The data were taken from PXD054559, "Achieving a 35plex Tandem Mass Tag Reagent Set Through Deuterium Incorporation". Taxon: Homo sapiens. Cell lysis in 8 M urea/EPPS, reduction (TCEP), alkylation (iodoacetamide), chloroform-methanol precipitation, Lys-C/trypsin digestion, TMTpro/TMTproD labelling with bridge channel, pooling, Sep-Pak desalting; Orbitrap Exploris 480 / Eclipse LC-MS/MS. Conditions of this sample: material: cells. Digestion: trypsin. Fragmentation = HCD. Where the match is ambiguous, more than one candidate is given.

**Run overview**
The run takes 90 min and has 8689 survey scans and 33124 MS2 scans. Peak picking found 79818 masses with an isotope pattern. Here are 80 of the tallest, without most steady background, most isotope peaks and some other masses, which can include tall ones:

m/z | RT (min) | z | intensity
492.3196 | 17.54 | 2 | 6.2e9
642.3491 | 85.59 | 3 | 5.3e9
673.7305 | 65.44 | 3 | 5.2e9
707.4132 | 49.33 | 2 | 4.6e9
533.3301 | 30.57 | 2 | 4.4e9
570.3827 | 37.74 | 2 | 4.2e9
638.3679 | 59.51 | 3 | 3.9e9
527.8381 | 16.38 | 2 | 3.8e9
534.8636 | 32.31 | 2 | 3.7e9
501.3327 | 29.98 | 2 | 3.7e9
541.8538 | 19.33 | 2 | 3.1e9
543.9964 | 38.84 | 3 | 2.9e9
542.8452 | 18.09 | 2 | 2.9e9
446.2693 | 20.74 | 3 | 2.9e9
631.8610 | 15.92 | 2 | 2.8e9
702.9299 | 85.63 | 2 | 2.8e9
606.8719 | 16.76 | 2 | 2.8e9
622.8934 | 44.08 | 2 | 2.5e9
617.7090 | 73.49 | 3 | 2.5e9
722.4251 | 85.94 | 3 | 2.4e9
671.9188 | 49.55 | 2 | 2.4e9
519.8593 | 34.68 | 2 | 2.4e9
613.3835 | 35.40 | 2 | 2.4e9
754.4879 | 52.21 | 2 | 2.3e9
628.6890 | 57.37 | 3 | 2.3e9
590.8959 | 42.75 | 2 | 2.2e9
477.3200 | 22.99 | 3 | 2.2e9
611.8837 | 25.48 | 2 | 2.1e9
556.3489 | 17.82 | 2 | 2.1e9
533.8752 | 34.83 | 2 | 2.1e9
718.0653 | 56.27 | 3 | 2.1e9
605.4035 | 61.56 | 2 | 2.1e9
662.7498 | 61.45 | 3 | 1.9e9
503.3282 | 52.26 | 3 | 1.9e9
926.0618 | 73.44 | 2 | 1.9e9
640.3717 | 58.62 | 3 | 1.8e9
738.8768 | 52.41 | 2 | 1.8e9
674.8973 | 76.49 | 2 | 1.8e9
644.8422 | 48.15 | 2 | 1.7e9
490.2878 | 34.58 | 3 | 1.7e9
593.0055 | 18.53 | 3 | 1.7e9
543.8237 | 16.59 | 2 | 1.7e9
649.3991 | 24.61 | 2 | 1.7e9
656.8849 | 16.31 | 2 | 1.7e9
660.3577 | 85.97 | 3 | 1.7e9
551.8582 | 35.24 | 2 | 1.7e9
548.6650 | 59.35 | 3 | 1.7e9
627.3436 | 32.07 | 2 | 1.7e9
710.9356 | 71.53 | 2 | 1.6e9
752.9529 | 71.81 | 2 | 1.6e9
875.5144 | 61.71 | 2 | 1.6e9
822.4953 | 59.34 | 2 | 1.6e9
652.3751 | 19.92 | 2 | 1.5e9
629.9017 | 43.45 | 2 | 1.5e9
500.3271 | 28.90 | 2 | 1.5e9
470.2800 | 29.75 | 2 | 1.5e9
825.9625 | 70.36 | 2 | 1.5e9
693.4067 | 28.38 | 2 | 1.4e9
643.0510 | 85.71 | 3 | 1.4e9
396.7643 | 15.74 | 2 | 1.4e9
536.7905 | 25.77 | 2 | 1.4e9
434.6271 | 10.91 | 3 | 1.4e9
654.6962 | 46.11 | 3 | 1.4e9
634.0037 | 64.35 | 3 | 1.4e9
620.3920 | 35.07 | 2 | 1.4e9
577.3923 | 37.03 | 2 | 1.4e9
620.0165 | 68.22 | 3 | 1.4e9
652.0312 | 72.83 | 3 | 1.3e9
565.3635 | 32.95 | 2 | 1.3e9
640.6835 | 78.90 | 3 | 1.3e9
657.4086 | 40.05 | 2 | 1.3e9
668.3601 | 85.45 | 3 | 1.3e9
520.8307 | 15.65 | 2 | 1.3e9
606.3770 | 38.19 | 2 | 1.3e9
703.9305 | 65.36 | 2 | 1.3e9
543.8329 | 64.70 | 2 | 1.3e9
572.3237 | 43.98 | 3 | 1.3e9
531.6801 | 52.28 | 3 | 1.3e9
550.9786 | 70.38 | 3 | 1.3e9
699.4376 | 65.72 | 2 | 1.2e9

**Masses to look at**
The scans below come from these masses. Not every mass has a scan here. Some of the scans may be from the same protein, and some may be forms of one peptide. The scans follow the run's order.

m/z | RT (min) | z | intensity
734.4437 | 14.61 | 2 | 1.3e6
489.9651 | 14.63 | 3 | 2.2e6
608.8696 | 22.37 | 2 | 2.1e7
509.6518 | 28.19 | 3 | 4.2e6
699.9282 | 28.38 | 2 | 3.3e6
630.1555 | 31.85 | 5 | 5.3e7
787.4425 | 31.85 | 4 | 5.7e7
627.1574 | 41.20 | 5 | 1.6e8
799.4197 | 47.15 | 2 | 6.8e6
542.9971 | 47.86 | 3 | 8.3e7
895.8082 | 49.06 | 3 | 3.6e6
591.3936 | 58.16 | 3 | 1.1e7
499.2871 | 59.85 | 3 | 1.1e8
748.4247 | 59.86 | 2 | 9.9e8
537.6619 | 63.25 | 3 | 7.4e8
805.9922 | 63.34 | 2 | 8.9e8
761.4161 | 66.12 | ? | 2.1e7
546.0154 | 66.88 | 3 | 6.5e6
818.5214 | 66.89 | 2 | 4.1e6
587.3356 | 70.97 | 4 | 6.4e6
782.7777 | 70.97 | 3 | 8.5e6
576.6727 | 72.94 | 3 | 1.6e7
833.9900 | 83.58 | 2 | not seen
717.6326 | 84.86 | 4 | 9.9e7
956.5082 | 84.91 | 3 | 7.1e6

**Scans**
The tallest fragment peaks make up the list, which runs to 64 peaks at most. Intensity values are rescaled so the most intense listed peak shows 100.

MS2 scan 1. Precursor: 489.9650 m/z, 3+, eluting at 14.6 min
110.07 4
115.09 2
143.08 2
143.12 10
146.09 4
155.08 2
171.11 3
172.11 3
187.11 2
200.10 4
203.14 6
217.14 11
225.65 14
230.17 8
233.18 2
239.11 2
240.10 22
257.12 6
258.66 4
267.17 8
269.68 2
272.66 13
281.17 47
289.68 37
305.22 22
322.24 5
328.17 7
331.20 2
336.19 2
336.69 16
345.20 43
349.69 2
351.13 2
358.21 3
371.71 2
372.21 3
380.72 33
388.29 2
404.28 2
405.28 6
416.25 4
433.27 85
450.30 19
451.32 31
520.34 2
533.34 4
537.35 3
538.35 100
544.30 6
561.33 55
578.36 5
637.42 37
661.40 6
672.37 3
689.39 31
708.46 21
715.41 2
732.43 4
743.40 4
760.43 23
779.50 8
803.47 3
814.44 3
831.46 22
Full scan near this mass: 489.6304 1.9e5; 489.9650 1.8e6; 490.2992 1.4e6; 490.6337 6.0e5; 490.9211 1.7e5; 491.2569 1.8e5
First choice: (tmtpro)-QQQAAVSK(tmtpro)
Reliability: 99%
Protein: Syndetin (VPS50, Q96JG6)
Marked peaks: 538.35: y2, 433.27: b1, 561.33: b2, 637.42: y3, 689.39: b3, 451.32: y1, 760.43: b4, 831.46: b5, 305.22: cleaved tag, 708.46: y4, 143.12: int AV-28, 779.50: y5, 544.30: b2-17, 405.28: a1, 257.12: int QQ, 661.40: a3, 732.43: a4, 533.34: a2, 743.40: b4-17, 200.10: int QA, 803.47: a5, 814.44: b5-17, 171.11: int AV, 672.37: b3-17, 172.11: int QA-28, 269.68: y2(2+), 520.34: y2-18, 187.11: int VS, 115.09: int AA-28, 143.08: int AA

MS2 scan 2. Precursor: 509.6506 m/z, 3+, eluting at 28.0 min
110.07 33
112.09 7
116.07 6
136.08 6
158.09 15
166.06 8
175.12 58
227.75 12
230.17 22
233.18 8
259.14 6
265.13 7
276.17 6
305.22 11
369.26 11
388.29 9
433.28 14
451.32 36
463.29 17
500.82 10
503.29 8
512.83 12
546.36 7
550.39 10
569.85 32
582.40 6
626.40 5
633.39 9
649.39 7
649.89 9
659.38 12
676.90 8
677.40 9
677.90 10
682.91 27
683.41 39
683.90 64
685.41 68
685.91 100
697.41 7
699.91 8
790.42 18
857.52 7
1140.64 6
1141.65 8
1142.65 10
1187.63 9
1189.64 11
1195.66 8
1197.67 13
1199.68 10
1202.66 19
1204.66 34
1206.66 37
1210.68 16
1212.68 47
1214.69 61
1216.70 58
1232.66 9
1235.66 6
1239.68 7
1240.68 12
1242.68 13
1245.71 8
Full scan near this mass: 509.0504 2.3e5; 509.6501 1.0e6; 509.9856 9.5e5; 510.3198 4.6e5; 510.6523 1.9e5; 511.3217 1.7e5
First choice: (tmtpro)-K(tmtpro)MGVNLTR
Reliability: 99%
Protein: Pyrroline-5-carboxylate reductase 2 (PYCR2, Q96C36)
Marked peaks: 175.12: y1, 569.85: b5(2+), 790.42: y7, 463.29: b3(2+), 158.09: y1-17, 512.83: b4(2+), 659.38: y6, 369.26: b1(2+), 305.22: cleaved tag, 503.29: y4, 112.09: imm(R-17), 276.17: y2, 259.14: y2-17, 626.40: b6(2+)

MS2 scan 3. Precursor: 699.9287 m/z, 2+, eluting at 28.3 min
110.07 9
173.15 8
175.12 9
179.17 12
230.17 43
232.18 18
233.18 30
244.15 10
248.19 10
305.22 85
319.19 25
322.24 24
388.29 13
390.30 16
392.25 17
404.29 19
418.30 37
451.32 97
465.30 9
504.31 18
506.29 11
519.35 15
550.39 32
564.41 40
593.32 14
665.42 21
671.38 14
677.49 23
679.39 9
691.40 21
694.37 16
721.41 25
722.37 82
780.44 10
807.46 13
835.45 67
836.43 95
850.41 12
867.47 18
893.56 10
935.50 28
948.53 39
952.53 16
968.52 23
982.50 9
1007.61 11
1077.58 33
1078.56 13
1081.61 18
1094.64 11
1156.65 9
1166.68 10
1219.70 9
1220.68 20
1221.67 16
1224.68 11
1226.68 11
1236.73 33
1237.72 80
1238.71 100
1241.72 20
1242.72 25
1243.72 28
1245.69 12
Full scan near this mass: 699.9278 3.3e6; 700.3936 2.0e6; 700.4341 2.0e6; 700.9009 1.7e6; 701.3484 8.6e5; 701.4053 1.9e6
First choice: (tmtpro)-SNSEILK(tmtpro)
Reliability: 99%
Protein: NFX1-type zinc finger-containing protein 1 (ZNFX1, Q9P2E3)
Marked peaks: 451.32: y1, 305.22: cleaved tag, 722.37: b4, 835.45: b5, 564.41: y2, 948.53: b6, 677.49: y3, 504.31: y6(2+), 392.25: b1, 694.37: a4, 593.32: b3, 807.46: a5, 1007.61: y6, 506.29: b2, 893.56: y5

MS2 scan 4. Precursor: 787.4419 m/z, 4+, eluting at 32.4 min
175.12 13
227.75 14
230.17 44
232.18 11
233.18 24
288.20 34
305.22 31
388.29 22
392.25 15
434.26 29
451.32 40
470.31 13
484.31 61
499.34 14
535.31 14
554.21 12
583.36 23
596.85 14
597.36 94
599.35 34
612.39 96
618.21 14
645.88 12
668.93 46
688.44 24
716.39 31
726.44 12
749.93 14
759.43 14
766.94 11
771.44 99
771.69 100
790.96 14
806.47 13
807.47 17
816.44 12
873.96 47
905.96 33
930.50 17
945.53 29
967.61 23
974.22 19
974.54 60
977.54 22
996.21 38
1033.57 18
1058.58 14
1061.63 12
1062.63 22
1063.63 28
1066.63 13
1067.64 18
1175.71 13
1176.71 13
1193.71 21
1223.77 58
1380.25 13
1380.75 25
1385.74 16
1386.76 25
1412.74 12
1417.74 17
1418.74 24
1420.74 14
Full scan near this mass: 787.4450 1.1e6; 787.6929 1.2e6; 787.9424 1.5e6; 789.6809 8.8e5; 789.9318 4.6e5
First choice: (tmtpro)-ETK(tmtpro)PEPM(ox)EEDLPENK(tmtpro)K(tmtpro)
Reliability: 99%
Protein: Stress-induced-phosphoprotein 1 (STIP1, P31948)
Marked peaks: 771.69: precursor-64(4+) isotope, 771.44: precursor-64(4+), 612.39: y5(2+), 597.36: b5(2+), 484.31: b3(2+), 1223.77: y5, 668.93: y6(2+), 451.32: y1, 905.96: b10(2+), 305.22: cleaved tag, 434.26: b1, 945.53: y11-64(2+), 967.61: b3, 977.54: y11(2+), 1193.71: b5, 790.96: y8(2+), 499.34: y3(2+), 535.31: b2, 618.21: int PM(ox)EED, 1176.71: b5-18 isotope, 1175.71: b5-18, 645.88: b6(2+), 726.44: y7(2+)

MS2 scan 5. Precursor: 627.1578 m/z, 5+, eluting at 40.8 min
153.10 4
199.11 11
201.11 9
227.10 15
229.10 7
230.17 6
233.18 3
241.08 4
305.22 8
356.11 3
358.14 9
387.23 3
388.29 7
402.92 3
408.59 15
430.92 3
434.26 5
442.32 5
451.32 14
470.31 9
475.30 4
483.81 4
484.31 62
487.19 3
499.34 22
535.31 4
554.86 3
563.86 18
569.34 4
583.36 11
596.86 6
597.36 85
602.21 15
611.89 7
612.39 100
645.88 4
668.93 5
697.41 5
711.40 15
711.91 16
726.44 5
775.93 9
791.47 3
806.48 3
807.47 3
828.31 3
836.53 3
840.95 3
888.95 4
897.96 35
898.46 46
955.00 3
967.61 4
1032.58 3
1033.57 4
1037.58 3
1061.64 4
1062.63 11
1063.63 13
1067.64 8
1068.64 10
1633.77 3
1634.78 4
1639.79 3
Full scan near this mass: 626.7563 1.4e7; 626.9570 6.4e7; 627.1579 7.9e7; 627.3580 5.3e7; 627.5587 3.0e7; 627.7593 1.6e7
First choice: (tmtpro)-ETK(tmtpro)PEPMEEDLPENK(tmtpro)K(tmtpro) picked at isotope +1
Reliability: 99%
Protein: Stress-induced-phosphoprotein 1 (STIP1, P31948)
Marked peaks: 612.39: y5(2+), 597.36: b5(2+), 484.31: b3(2+), 898.46: b10(2+) isotope, 897.96: b10(2+), 499.34: y3(2+), 563.86: y4(2+), 711.91: b7(2+) isotope, 408.59: y5(3+), 227.10: int PE, 711.40: b7(2+), 602.21: int PMEED, 451.32: y1, 199.11: int PE-28, 775.93: b8(2+), 358.14: int EPM, 201.11: int PM-28, 305.22: cleaved tag, 229.10: int PM, 434.26: b1, 442.32: y2(2+), 726.44: y7(2+), 668.93: y6(2+), 645.88: b6(2+), 475.30: b3-18(2+), 535.31: b2, 967.61: b3, 888.95: b10-18(2+), 487.19: int EPME, 554.86: y4-18(2+)

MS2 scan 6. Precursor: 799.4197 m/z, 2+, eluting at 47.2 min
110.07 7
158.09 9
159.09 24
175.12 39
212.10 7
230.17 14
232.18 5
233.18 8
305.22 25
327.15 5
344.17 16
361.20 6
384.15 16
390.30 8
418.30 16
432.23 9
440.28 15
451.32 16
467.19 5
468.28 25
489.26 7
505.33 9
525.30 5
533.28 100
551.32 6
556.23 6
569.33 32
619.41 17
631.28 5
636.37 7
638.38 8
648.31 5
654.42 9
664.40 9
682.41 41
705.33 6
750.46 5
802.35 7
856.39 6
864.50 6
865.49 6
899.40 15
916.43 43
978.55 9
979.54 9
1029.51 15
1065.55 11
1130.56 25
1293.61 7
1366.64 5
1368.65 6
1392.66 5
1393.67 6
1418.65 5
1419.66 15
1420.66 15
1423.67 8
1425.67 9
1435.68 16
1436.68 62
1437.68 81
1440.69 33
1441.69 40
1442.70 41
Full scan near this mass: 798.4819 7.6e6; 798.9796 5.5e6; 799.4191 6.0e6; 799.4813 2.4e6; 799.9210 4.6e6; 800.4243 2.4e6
First choice: (tmtpro)-YTLPNGDTAWR
Reliability: 99%
Protein: von Willebrand factor A domain-containing protein 8 (VWA8, A3KMH1)
Marked peaks: 533.28: y4, 916.43: y8, 682.41: b3, 175.12: y1, 569.33: b2, 468.28: b1, 1130.56: y10, 305.22: cleaved tag, 159.09: imm(W), 344.17: y2-17, 384.15: int PNGD, 440.28: a1, 1029.51: y9, 899.40: y8-17, 1065.55: b7, 432.23: y3, 664.40: b3-18, 654.42: a3, 158.09: y1-17, 802.35: y7-17, 212.10: int PN, 705.33: y6, 556.23: int PNGDTA, 361.20: y2, 551.32: b2-18, 648.31: y5, 631.28: y5-17

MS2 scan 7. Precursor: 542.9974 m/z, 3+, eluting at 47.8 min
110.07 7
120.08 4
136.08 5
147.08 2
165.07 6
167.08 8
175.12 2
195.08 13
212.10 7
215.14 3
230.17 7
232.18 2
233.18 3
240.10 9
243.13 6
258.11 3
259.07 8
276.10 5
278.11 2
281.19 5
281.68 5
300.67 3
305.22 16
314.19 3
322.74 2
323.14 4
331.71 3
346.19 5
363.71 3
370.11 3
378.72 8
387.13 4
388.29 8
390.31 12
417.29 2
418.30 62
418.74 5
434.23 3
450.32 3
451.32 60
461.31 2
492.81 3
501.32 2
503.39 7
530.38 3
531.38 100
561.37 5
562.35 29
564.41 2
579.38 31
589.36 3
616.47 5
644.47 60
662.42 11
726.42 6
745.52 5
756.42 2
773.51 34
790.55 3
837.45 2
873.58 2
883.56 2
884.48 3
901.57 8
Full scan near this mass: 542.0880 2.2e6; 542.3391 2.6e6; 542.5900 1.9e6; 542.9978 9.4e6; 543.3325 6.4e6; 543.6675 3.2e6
First choice: (tmtpro)-LILEQM(ox)QK(tmtpro)
Reliability: 99%
Protein: Stress-induced-phosphoprotein 1 (STIP1, P31948)
Marked peaks: 531.38: b2, 418.30: b1, 644.47: b3, 451.32: y1, 773.51: b4, 579.38: y2, 562.35: y2-17, 305.22: cleaved tag, 390.31: a1, 662.42: y3-64, 240.10: int EQ-18, 901.57: b5, 503.39: a2, 726.42: y3, 243.13: int LE, 745.52: a4, 276.10: int QM(ox), 561.37: y2-18, 616.47: a3, 281.68: y2-17(2+), 363.71: y3(2+), 258.11: int EQ, 331.71: y3-64(2+), 215.14: int LE-28, 873.58: a5, 837.45: y4-17, 883.56: b5-18

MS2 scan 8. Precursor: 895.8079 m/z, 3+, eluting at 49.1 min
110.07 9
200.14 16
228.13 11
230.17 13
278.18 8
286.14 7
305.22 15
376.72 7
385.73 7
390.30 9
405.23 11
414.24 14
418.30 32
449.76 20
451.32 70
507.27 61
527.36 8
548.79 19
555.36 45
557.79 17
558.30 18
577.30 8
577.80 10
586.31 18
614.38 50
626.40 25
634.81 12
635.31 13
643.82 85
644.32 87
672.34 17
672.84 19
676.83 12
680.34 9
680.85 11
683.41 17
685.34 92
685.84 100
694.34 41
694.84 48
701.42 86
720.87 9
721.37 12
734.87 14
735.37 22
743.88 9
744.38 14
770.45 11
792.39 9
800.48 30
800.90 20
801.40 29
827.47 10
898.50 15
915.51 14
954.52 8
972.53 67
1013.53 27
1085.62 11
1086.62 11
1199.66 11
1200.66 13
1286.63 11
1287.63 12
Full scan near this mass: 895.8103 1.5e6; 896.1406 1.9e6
First choice: (tmtpro)-LHAGSGADTGDTVNIGDVSYK(tmtpro)
Reliability: 99%
Protein: von Willebrand factor A domain-containing protein 8 (VWA8, A3KMH1)
Marked peaks: 685.84: b12-18(2+) isotope, 685.34: b12-18(2+), 644.32: b11(2+) isotope, 701.42: y3, 643.82: b11(2+), 451.32: y1, 972.53: y6, 507.27: b8(2+), 614.38: y2, 694.84: b12(2+) isotope, 555.36: b2, 694.34: b12(2+), 418.30: b1, 800.48: y4, 801.40: b14(2+) isotope, 1013.53: b8, 626.40: b3, 735.37: b13-18(2+) isotope, 800.90: b14(2+), 449.76: b7(2+), 548.79: b9-18(2+), 558.30: b9(2+) isotope, 586.31: b10(2+), 557.79: b9(2+), 683.41: b4, 200.14: int NI-28, 305.22: cleaved tag, 898.50: b7, 744.38: b13(2+) isotope, 734.87: b13-18(2+), 414.24: b6(2+), 915.51: y5, 1200.66: y8 isotope, 635.31: b11-18(2+) isotope, 1287.63: b11 isotope, 634.81: b11-18(2+), 1086.62: y7 isotope, 1286.63: b11, 1085.62: y7, 405.23: b6-18(2+), 1199.66: y8, 228.13: int NI, 770.45: b5, 827.47: b6, 577.80: b10-18(2+) isotope, 792.39: b14-17(2+), 390.30: a1, 110.07: imm(H), 743.88: b13(2+), 527.36: a2, 954.52: y6-18, 278.18: b2(2+), 577.30: b10-18(2+), 376.72: b5-18(2+), 286.14: int IGD, 385.73: b5(2+)

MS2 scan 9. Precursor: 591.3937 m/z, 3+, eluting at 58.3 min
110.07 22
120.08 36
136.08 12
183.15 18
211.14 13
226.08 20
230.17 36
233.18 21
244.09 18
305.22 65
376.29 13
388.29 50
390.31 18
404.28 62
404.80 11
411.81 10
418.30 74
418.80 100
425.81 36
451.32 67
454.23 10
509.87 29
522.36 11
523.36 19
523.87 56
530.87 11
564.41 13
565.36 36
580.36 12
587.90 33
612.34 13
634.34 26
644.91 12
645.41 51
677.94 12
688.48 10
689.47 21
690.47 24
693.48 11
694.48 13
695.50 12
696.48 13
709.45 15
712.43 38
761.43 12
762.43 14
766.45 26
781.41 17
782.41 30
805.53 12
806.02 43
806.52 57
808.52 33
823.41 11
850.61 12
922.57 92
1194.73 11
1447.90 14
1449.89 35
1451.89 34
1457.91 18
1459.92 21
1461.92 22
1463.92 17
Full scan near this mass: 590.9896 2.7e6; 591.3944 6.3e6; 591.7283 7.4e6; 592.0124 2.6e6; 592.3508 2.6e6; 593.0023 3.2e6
First choice: (tmtpro)-LK(tmtpro)PLFNK(tmtpro)
Reliability: 98%
Protein: Cation-dependent mannose-6-phosphate receptor (M6PR, P20645)
Marked peaks: 922.57: y5, 418.30: b1, 451.32: y1, 305.22: cleaved tag, 712.43: y3, 565.36: y2, 120.08: imm(F), 425.81: b2(2+), 390.31: a1, 677.94: y6(2+), 850.61: b2, 530.87: b4(2+), 522.36: b4-17(2+)

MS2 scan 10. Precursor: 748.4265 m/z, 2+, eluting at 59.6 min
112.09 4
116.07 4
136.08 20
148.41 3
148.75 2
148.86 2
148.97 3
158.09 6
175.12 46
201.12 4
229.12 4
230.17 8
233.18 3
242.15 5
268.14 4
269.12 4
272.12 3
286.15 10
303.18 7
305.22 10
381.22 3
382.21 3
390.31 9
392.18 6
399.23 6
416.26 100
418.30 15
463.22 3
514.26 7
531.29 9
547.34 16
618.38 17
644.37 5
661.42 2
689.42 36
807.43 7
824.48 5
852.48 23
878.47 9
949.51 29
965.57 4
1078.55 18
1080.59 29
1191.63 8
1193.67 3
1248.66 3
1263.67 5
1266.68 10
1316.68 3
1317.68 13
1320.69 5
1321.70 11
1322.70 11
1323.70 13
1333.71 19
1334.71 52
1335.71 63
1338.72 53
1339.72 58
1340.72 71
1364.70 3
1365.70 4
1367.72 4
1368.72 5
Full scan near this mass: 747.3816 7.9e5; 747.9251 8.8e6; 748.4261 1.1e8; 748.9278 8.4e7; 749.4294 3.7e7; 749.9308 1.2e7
First choice: (tmtpro)-LEAAYLDLQR
Reliability: 99%
Protein: Tubulin-specific chaperone A (TBCA, O75347)
Marked peaks: 416.26: y3, 175.12: y1, 689.42: b4, 949.51: y8, 1080.59: b7, 852.48: b5, 136.08: imm(Y), 1078.55: y9, 618.38: b3, 547.34: b2, 418.30: b1, 286.15: y2-17, 305.22: cleaved tag, 531.29: y4, 390.31: a1, 878.47: y7, 303.18: y2, 514.26: y4-17, 807.43: y6, 392.18: int YLD, 158.09: y1-17, 399.23: y3-17, 644.37: y5, 242.15: int LQ, 824.48: a5, 965.57: b6, 112.09: imm(R-17), 201.12: int LD-28, 229.12: int LD, 463.22: int AYLD, 272.12: int EAA, 1193.67: b8, 661.42: a4

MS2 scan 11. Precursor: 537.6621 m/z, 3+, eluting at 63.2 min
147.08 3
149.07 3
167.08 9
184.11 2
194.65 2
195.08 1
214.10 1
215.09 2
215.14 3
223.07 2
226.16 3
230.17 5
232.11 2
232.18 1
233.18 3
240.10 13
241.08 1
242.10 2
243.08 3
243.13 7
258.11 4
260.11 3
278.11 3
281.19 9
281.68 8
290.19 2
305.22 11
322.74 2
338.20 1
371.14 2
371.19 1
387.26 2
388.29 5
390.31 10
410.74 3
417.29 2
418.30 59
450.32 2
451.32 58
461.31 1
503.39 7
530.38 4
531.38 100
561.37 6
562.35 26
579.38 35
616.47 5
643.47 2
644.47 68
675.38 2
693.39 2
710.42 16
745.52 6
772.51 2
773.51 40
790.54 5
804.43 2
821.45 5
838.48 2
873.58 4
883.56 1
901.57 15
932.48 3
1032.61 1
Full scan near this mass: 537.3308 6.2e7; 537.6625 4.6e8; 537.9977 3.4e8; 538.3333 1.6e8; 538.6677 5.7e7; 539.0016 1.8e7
Against scan 7, this peptide measures about 16.01 Da lighter. Recurring here: scan 7's b1, b2, b3, b4, b5, y1 and y2. Shifted by that mass: that scan's y3 to 710.42.
First choice: (tmtpro)-LILEQMQK(tmtpro)
Reliability: 90%
Protein: Stress-induced-phosphoprotein 1 (STIP1, P31948)
Marked peaks: 531.38: b2, 644.47: b3, 418.30: b1, 451.32: y1, 773.51: b4, 579.38: y2, 562.35: y2-17, 710.42: y3, 901.57: b5, 240.10: int EQ-18, 305.22: cleaved tag, 390.31: a1, 281.68: y2-17(2+), 503.39: a2, 243.13: int LE, 561.37: y2-18, 745.52: a4, 616.47: a3, 821.45: y4-17, 258.11: int EQ, 873.58: a5, 215.14: int LE-28, 260.11: int QM, 226.16: y1(2+), 232.11: int QM-28, 838.48: y4, 693.39: y3-17, 290.19: y2(2+), 883.56: b5-18, 371.19: int LEQ, 1032.61: b6

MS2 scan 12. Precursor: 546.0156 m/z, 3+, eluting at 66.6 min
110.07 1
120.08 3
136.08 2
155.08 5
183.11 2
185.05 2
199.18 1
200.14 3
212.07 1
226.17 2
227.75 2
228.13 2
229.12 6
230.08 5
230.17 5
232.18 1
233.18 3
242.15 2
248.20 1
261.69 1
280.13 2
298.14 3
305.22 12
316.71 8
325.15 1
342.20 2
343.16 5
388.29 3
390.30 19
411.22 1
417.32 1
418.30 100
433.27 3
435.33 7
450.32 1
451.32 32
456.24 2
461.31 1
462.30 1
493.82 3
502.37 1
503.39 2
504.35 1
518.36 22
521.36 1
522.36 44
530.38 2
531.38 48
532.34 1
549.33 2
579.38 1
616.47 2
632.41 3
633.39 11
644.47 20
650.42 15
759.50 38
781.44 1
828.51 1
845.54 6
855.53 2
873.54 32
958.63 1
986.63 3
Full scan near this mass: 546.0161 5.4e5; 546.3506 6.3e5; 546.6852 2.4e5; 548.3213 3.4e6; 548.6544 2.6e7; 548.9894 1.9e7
First choice: (tmtpro)-IILDNLQAK(tmtpro)
Reliability: 99%
Protein: von Willebrand factor A domain-containing protein 8 (VWA8, A3KMH1)
Marked peaks: 418.30: b1, 531.38: b2, 522.36: y2, 759.50: b4, 873.54: b5, 451.32: y1, 644.47: b3, 390.30: a1, 650.42: y3, 305.22: cleaved tag, 633.39: y3-17, 845.54: a5, 229.12: int LD, 343.16: int LDN, 230.08: int DN, 200.14: int NL-28, 986.63: b6, 632.41: y3-18, 242.15: int LQ, 342.20: int ILD, 503.39: a2, 616.47: a3, 855.53: b5-18, 226.17: y1(2+), 456.24: int ILDN, 228.13: int NL, 261.69: y2(2+), 958.63: a6, 504.35: y2-18

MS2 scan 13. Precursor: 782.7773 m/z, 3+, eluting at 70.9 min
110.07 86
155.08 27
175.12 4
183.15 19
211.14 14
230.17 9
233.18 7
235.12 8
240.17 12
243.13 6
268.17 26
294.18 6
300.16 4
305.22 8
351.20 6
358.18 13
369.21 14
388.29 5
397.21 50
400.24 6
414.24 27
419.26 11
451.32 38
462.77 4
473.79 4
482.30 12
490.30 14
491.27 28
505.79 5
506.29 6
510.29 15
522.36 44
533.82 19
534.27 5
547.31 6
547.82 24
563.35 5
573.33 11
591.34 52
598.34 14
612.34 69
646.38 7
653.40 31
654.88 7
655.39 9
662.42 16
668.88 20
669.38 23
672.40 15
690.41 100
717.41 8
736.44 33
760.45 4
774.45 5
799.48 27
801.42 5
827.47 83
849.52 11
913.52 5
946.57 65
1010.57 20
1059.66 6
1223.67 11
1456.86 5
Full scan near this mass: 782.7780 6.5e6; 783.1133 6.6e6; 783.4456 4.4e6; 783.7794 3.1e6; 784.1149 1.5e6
First choice: (tmtpro)-NATVHPGLELPLM(ox)MAK(tmtpro)
Reliability: 80%
Other possibilities: (tmtpro)-NATVHPGLELPLMM(ox)AK(tmtpro) [20%]
Localization is not certain.
Protein: Phosphoribosyl pyrophosphate synthase-associated protein 1 (PRPSAP1, Q14558)
Marked peaks, taking the likeliest candidate: 690.41: b4, 110.07: imm(H), 827.47: b5, 612.34: b9(2+), 946.57: y6-64, 591.34: b3, 397.21: int PGLE, 522.36: y2, 451.32: y1, 736.44: y4-64, 653.40: y3, 491.27: b7(2+), 414.24: b5(2+), 799.48: a5, 155.08: int PG, 268.17: int PGL, 547.82: b8(2+), 669.38: b10(2+) isotope, 1010.57: y6, 668.88: b10(2+), 183.15: int LP-28, 662.42: a4, 672.40: b4-18, 510.29: int PGLEL, 211.14: int LP, 490.30: b2, 358.18: int PLM(ox), 419.26: b1, 849.52: y5-64, 1223.67: b9, 573.33: b3-18, 305.22: cleaved tag, 717.41: b11(2+), 235.12: int HP, 1059.66: y7-64, 506.29: y6(2+) isotope, 243.13: int LE, 505.79: y6(2+), 913.52: y5, 563.35: a3, 473.79: y6-64(2+), 462.77: b6(2+), 300.16: int GLE

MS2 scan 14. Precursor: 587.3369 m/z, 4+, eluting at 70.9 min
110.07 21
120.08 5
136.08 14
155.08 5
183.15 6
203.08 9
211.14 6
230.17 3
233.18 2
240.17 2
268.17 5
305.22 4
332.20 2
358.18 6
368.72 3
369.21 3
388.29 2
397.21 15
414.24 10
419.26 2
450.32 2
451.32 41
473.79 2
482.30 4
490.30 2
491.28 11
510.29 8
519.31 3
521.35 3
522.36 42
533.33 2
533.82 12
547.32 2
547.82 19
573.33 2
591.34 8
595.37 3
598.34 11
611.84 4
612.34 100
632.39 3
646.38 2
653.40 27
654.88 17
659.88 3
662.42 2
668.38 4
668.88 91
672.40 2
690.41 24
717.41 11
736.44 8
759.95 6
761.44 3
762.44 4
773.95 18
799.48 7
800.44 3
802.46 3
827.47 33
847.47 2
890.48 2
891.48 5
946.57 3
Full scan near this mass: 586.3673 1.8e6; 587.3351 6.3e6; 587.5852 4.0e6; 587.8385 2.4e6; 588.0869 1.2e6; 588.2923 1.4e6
First choice: (tmtpro)-NATVHPGLELPLM(ox)MAK(tmtpro)
Reliability: 99%
Protein: Phosphoribosyl pyrophosphate synthase-associated protein 1 (PRPSAP1, Q14558)
Marked peaks: 612.34: b9(2+), 668.88: b10(2+), 522.36: y2, 451.32: y1, 827.47: b5, 653.40: y3, 690.41: b4, 110.07: imm(H), 547.82: b8(2+), 773.95: b12(2+), 397.21: int PGLE, 717.41: b11(2+), 491.28: b7(2+), 414.24: b5(2+), 203.08: int MA, 510.29: int PGLEL, 736.44: y4-64, 591.34: b3, 799.48: a5, 183.15: int LP-28, 358.18: int PLM(ox), 211.14: int LP, 155.08: int PG, 268.17: int PGL, 305.22: cleaved tag, 800.44: y4, 946.57: y6-64, 659.88: b10-18(2+), 672.40: b4-18, 662.42: a4, 490.30: b2, 419.26: b1, 847.47: b13(2+), 573.33: b3-18

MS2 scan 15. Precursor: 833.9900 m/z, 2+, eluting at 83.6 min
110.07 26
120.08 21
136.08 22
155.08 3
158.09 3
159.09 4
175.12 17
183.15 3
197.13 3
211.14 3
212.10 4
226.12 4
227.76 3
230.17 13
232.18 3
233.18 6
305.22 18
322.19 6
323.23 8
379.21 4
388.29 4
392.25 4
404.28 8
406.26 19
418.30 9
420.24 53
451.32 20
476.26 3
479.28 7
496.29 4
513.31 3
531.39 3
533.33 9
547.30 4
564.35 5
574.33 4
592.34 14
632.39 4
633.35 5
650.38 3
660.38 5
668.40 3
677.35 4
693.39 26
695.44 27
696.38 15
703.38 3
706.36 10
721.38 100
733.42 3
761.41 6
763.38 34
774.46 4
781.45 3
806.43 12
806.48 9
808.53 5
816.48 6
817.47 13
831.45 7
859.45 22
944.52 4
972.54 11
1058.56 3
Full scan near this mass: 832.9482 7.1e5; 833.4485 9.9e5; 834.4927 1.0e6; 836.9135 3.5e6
First choice: (tmtpro)-DIYYLPFK(tmtpro)
Reliability: 99%
Protein: von Willebrand factor A domain-containing protein 8 (VWA8, A3KMH1)
Marked peaks: 420.24: b1, 695.44: y3, 136.08: imm(Y), 859.45: b4, 120.08: imm(F), 451.32: y1, 305.22: cleaved tag, 696.38: b3, 972.54: b5, 533.33: b2, 831.45: a4, 808.53: y4, 392.25: a1, 668.40: a3

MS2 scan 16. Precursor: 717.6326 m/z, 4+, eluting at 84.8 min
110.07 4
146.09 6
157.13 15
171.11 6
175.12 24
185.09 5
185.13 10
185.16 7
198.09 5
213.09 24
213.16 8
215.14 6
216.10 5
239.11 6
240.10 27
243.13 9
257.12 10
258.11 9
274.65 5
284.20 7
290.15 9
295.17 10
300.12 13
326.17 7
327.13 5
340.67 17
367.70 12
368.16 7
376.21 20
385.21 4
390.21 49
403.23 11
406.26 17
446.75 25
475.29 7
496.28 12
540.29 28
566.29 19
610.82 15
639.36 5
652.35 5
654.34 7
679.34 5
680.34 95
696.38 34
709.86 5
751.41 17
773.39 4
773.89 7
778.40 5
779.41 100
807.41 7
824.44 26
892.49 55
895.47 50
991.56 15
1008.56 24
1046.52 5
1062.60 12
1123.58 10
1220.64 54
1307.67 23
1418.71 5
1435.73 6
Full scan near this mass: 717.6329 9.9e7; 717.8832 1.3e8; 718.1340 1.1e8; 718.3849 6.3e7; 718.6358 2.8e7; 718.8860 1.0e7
First choice: (tmtpro)-TC(cam)NVLVALEQQSPDIAQGVHLDR
Reliability: 99%
Protein: S-adenosylmethionine synthase isoform type-2 (MAT2A, P31153)
Marked peaks: 779.41: b4, 680.34: b3, 892.49: b5, 1220.64: y11, 895.47: y8, 696.38: y6, 540.29: y4, 240.10: int EQ-18, 824.44: y7, 175.12: y1, 1008.56: y9, 213.09: int PD, 1307.67: y12, 566.29: b2, 406.26: b1, 751.41: a4, 991.56: b6, 610.82: y11(2+), 157.13: int AL-28, 300.12: int SPD, 1062.60: b7, 403.23: y3, 185.13: int AL, 1123.58: y10, 257.12: int QQ, 258.11: int EQ, 290.15: y2, 243.13: int LE, 213.16: int VL, 773.89: y14-17(2+), 284.20: int LVA, 654.34: y12(2+), 326.17: int PDI, 807.41: y7-17, 185.16: int VL-28, 171.11: int VA, 215.14: int LE-28, 1435.73: y13, 185.09: int SP, 652.35: a3, 198.09: int QS-18, 639.36: y5, 709.86: y13-17(2+), 216.10: int QS, 1418.71: y13-17, 773.39: y14-18(2+), 110.07: imm(H)

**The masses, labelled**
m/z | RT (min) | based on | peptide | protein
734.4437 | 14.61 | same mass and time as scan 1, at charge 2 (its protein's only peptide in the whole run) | (tmtpro)-QQQAAVSK(tmtpro) | VPS50 (rests on one peptide)
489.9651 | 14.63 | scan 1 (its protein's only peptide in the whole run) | (tmtpro)-QQQAAVSK(tmtpro) | VPS50 (rests on one peptide)
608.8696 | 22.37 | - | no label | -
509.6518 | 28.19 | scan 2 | (tmtpro)-K(tmtpro)MGVNLTR | PYCR2
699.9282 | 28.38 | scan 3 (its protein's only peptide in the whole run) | (tmtpro)-SNSEILK(tmtpro) | ZNFX1 (rests on one peptide)
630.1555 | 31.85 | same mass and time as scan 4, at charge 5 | (tmtpro)-ETK(tmtpro)PEPM(ox)EEDLPENK(tmtpro)K(tmtpro) | STIP1
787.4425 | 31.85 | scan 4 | (tmtpro)-ETK(tmtpro)PEPM(ox)EEDLPENK(tmtpro)K(tmtpro) | STIP1
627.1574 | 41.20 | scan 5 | (tmtpro)-ETK(tmtpro)PEPMEEDLPENK(tmtpro)K(tmtpro) picked at isotope +1 | STIP1
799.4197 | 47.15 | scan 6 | (tmtpro)-YTLPNGDTAWR | VWA8
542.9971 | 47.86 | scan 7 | (tmtpro)-LILEQM(ox)QK(tmtpro) | STIP1
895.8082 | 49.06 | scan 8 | (tmtpro)-LHAGSGADTGDTVNIGDVSYK(tmtpro) | VWA8
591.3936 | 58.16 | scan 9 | (tmtpro)-LK(tmtpro)PLFNK(tmtpro) | M6PR
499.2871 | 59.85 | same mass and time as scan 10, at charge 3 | (tmtpro)-LEAAYLDLQR | TBCA
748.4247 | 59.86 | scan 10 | (tmtpro)-LEAAYLDLQR | TBCA
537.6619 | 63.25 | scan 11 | (tmtpro)-LILEQMQK(tmtpro) | STIP1
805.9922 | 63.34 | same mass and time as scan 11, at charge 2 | (tmtpro)-LILEQMQK(tmtpro) | STIP1
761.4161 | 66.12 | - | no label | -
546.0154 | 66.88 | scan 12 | (tmtpro)-IILDNLQAK(tmtpro) | VWA8
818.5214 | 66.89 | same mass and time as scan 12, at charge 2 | (tmtpro)-IILDNLQAK(tmtpro) | VWA8
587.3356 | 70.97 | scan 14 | (tmtpro)-NATVHPGLELPLM(ox)MAK(tmtpro) | PRPSAP1
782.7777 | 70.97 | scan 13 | (tmtpro)-NATVHPGLELPLM(ox)MAK(tmtpro) (site uncertain) | PRPSAP1
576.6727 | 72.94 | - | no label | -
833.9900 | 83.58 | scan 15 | (tmtpro)-DIYYLPFK(tmtpro) | VWA8
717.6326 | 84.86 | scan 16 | (tmtpro)-TC(cam)NVLVALEQQSPDIAQGVHLDR | MAT2A
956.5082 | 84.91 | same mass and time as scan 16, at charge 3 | (tmtpro)-TC(cam)NVLVALEQQSPDIAQGVHLDR | MAT2A

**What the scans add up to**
- Scans 4, 5, 7 and 11: 2 peptides of Stress-induced-phosphoprotein 1 (STIP1, P31948). These scans cover residues 208-223 and 506-513 of its 543 residues.
- Scans 6, 8, 12 and 15: 4 peptides of von Willebrand factor A domain-containing protein 8 (VWA8, A3KMH1). These scans cover residues 46-66, 265-272, 487-497 and 1656-1664 of its 1905 residues.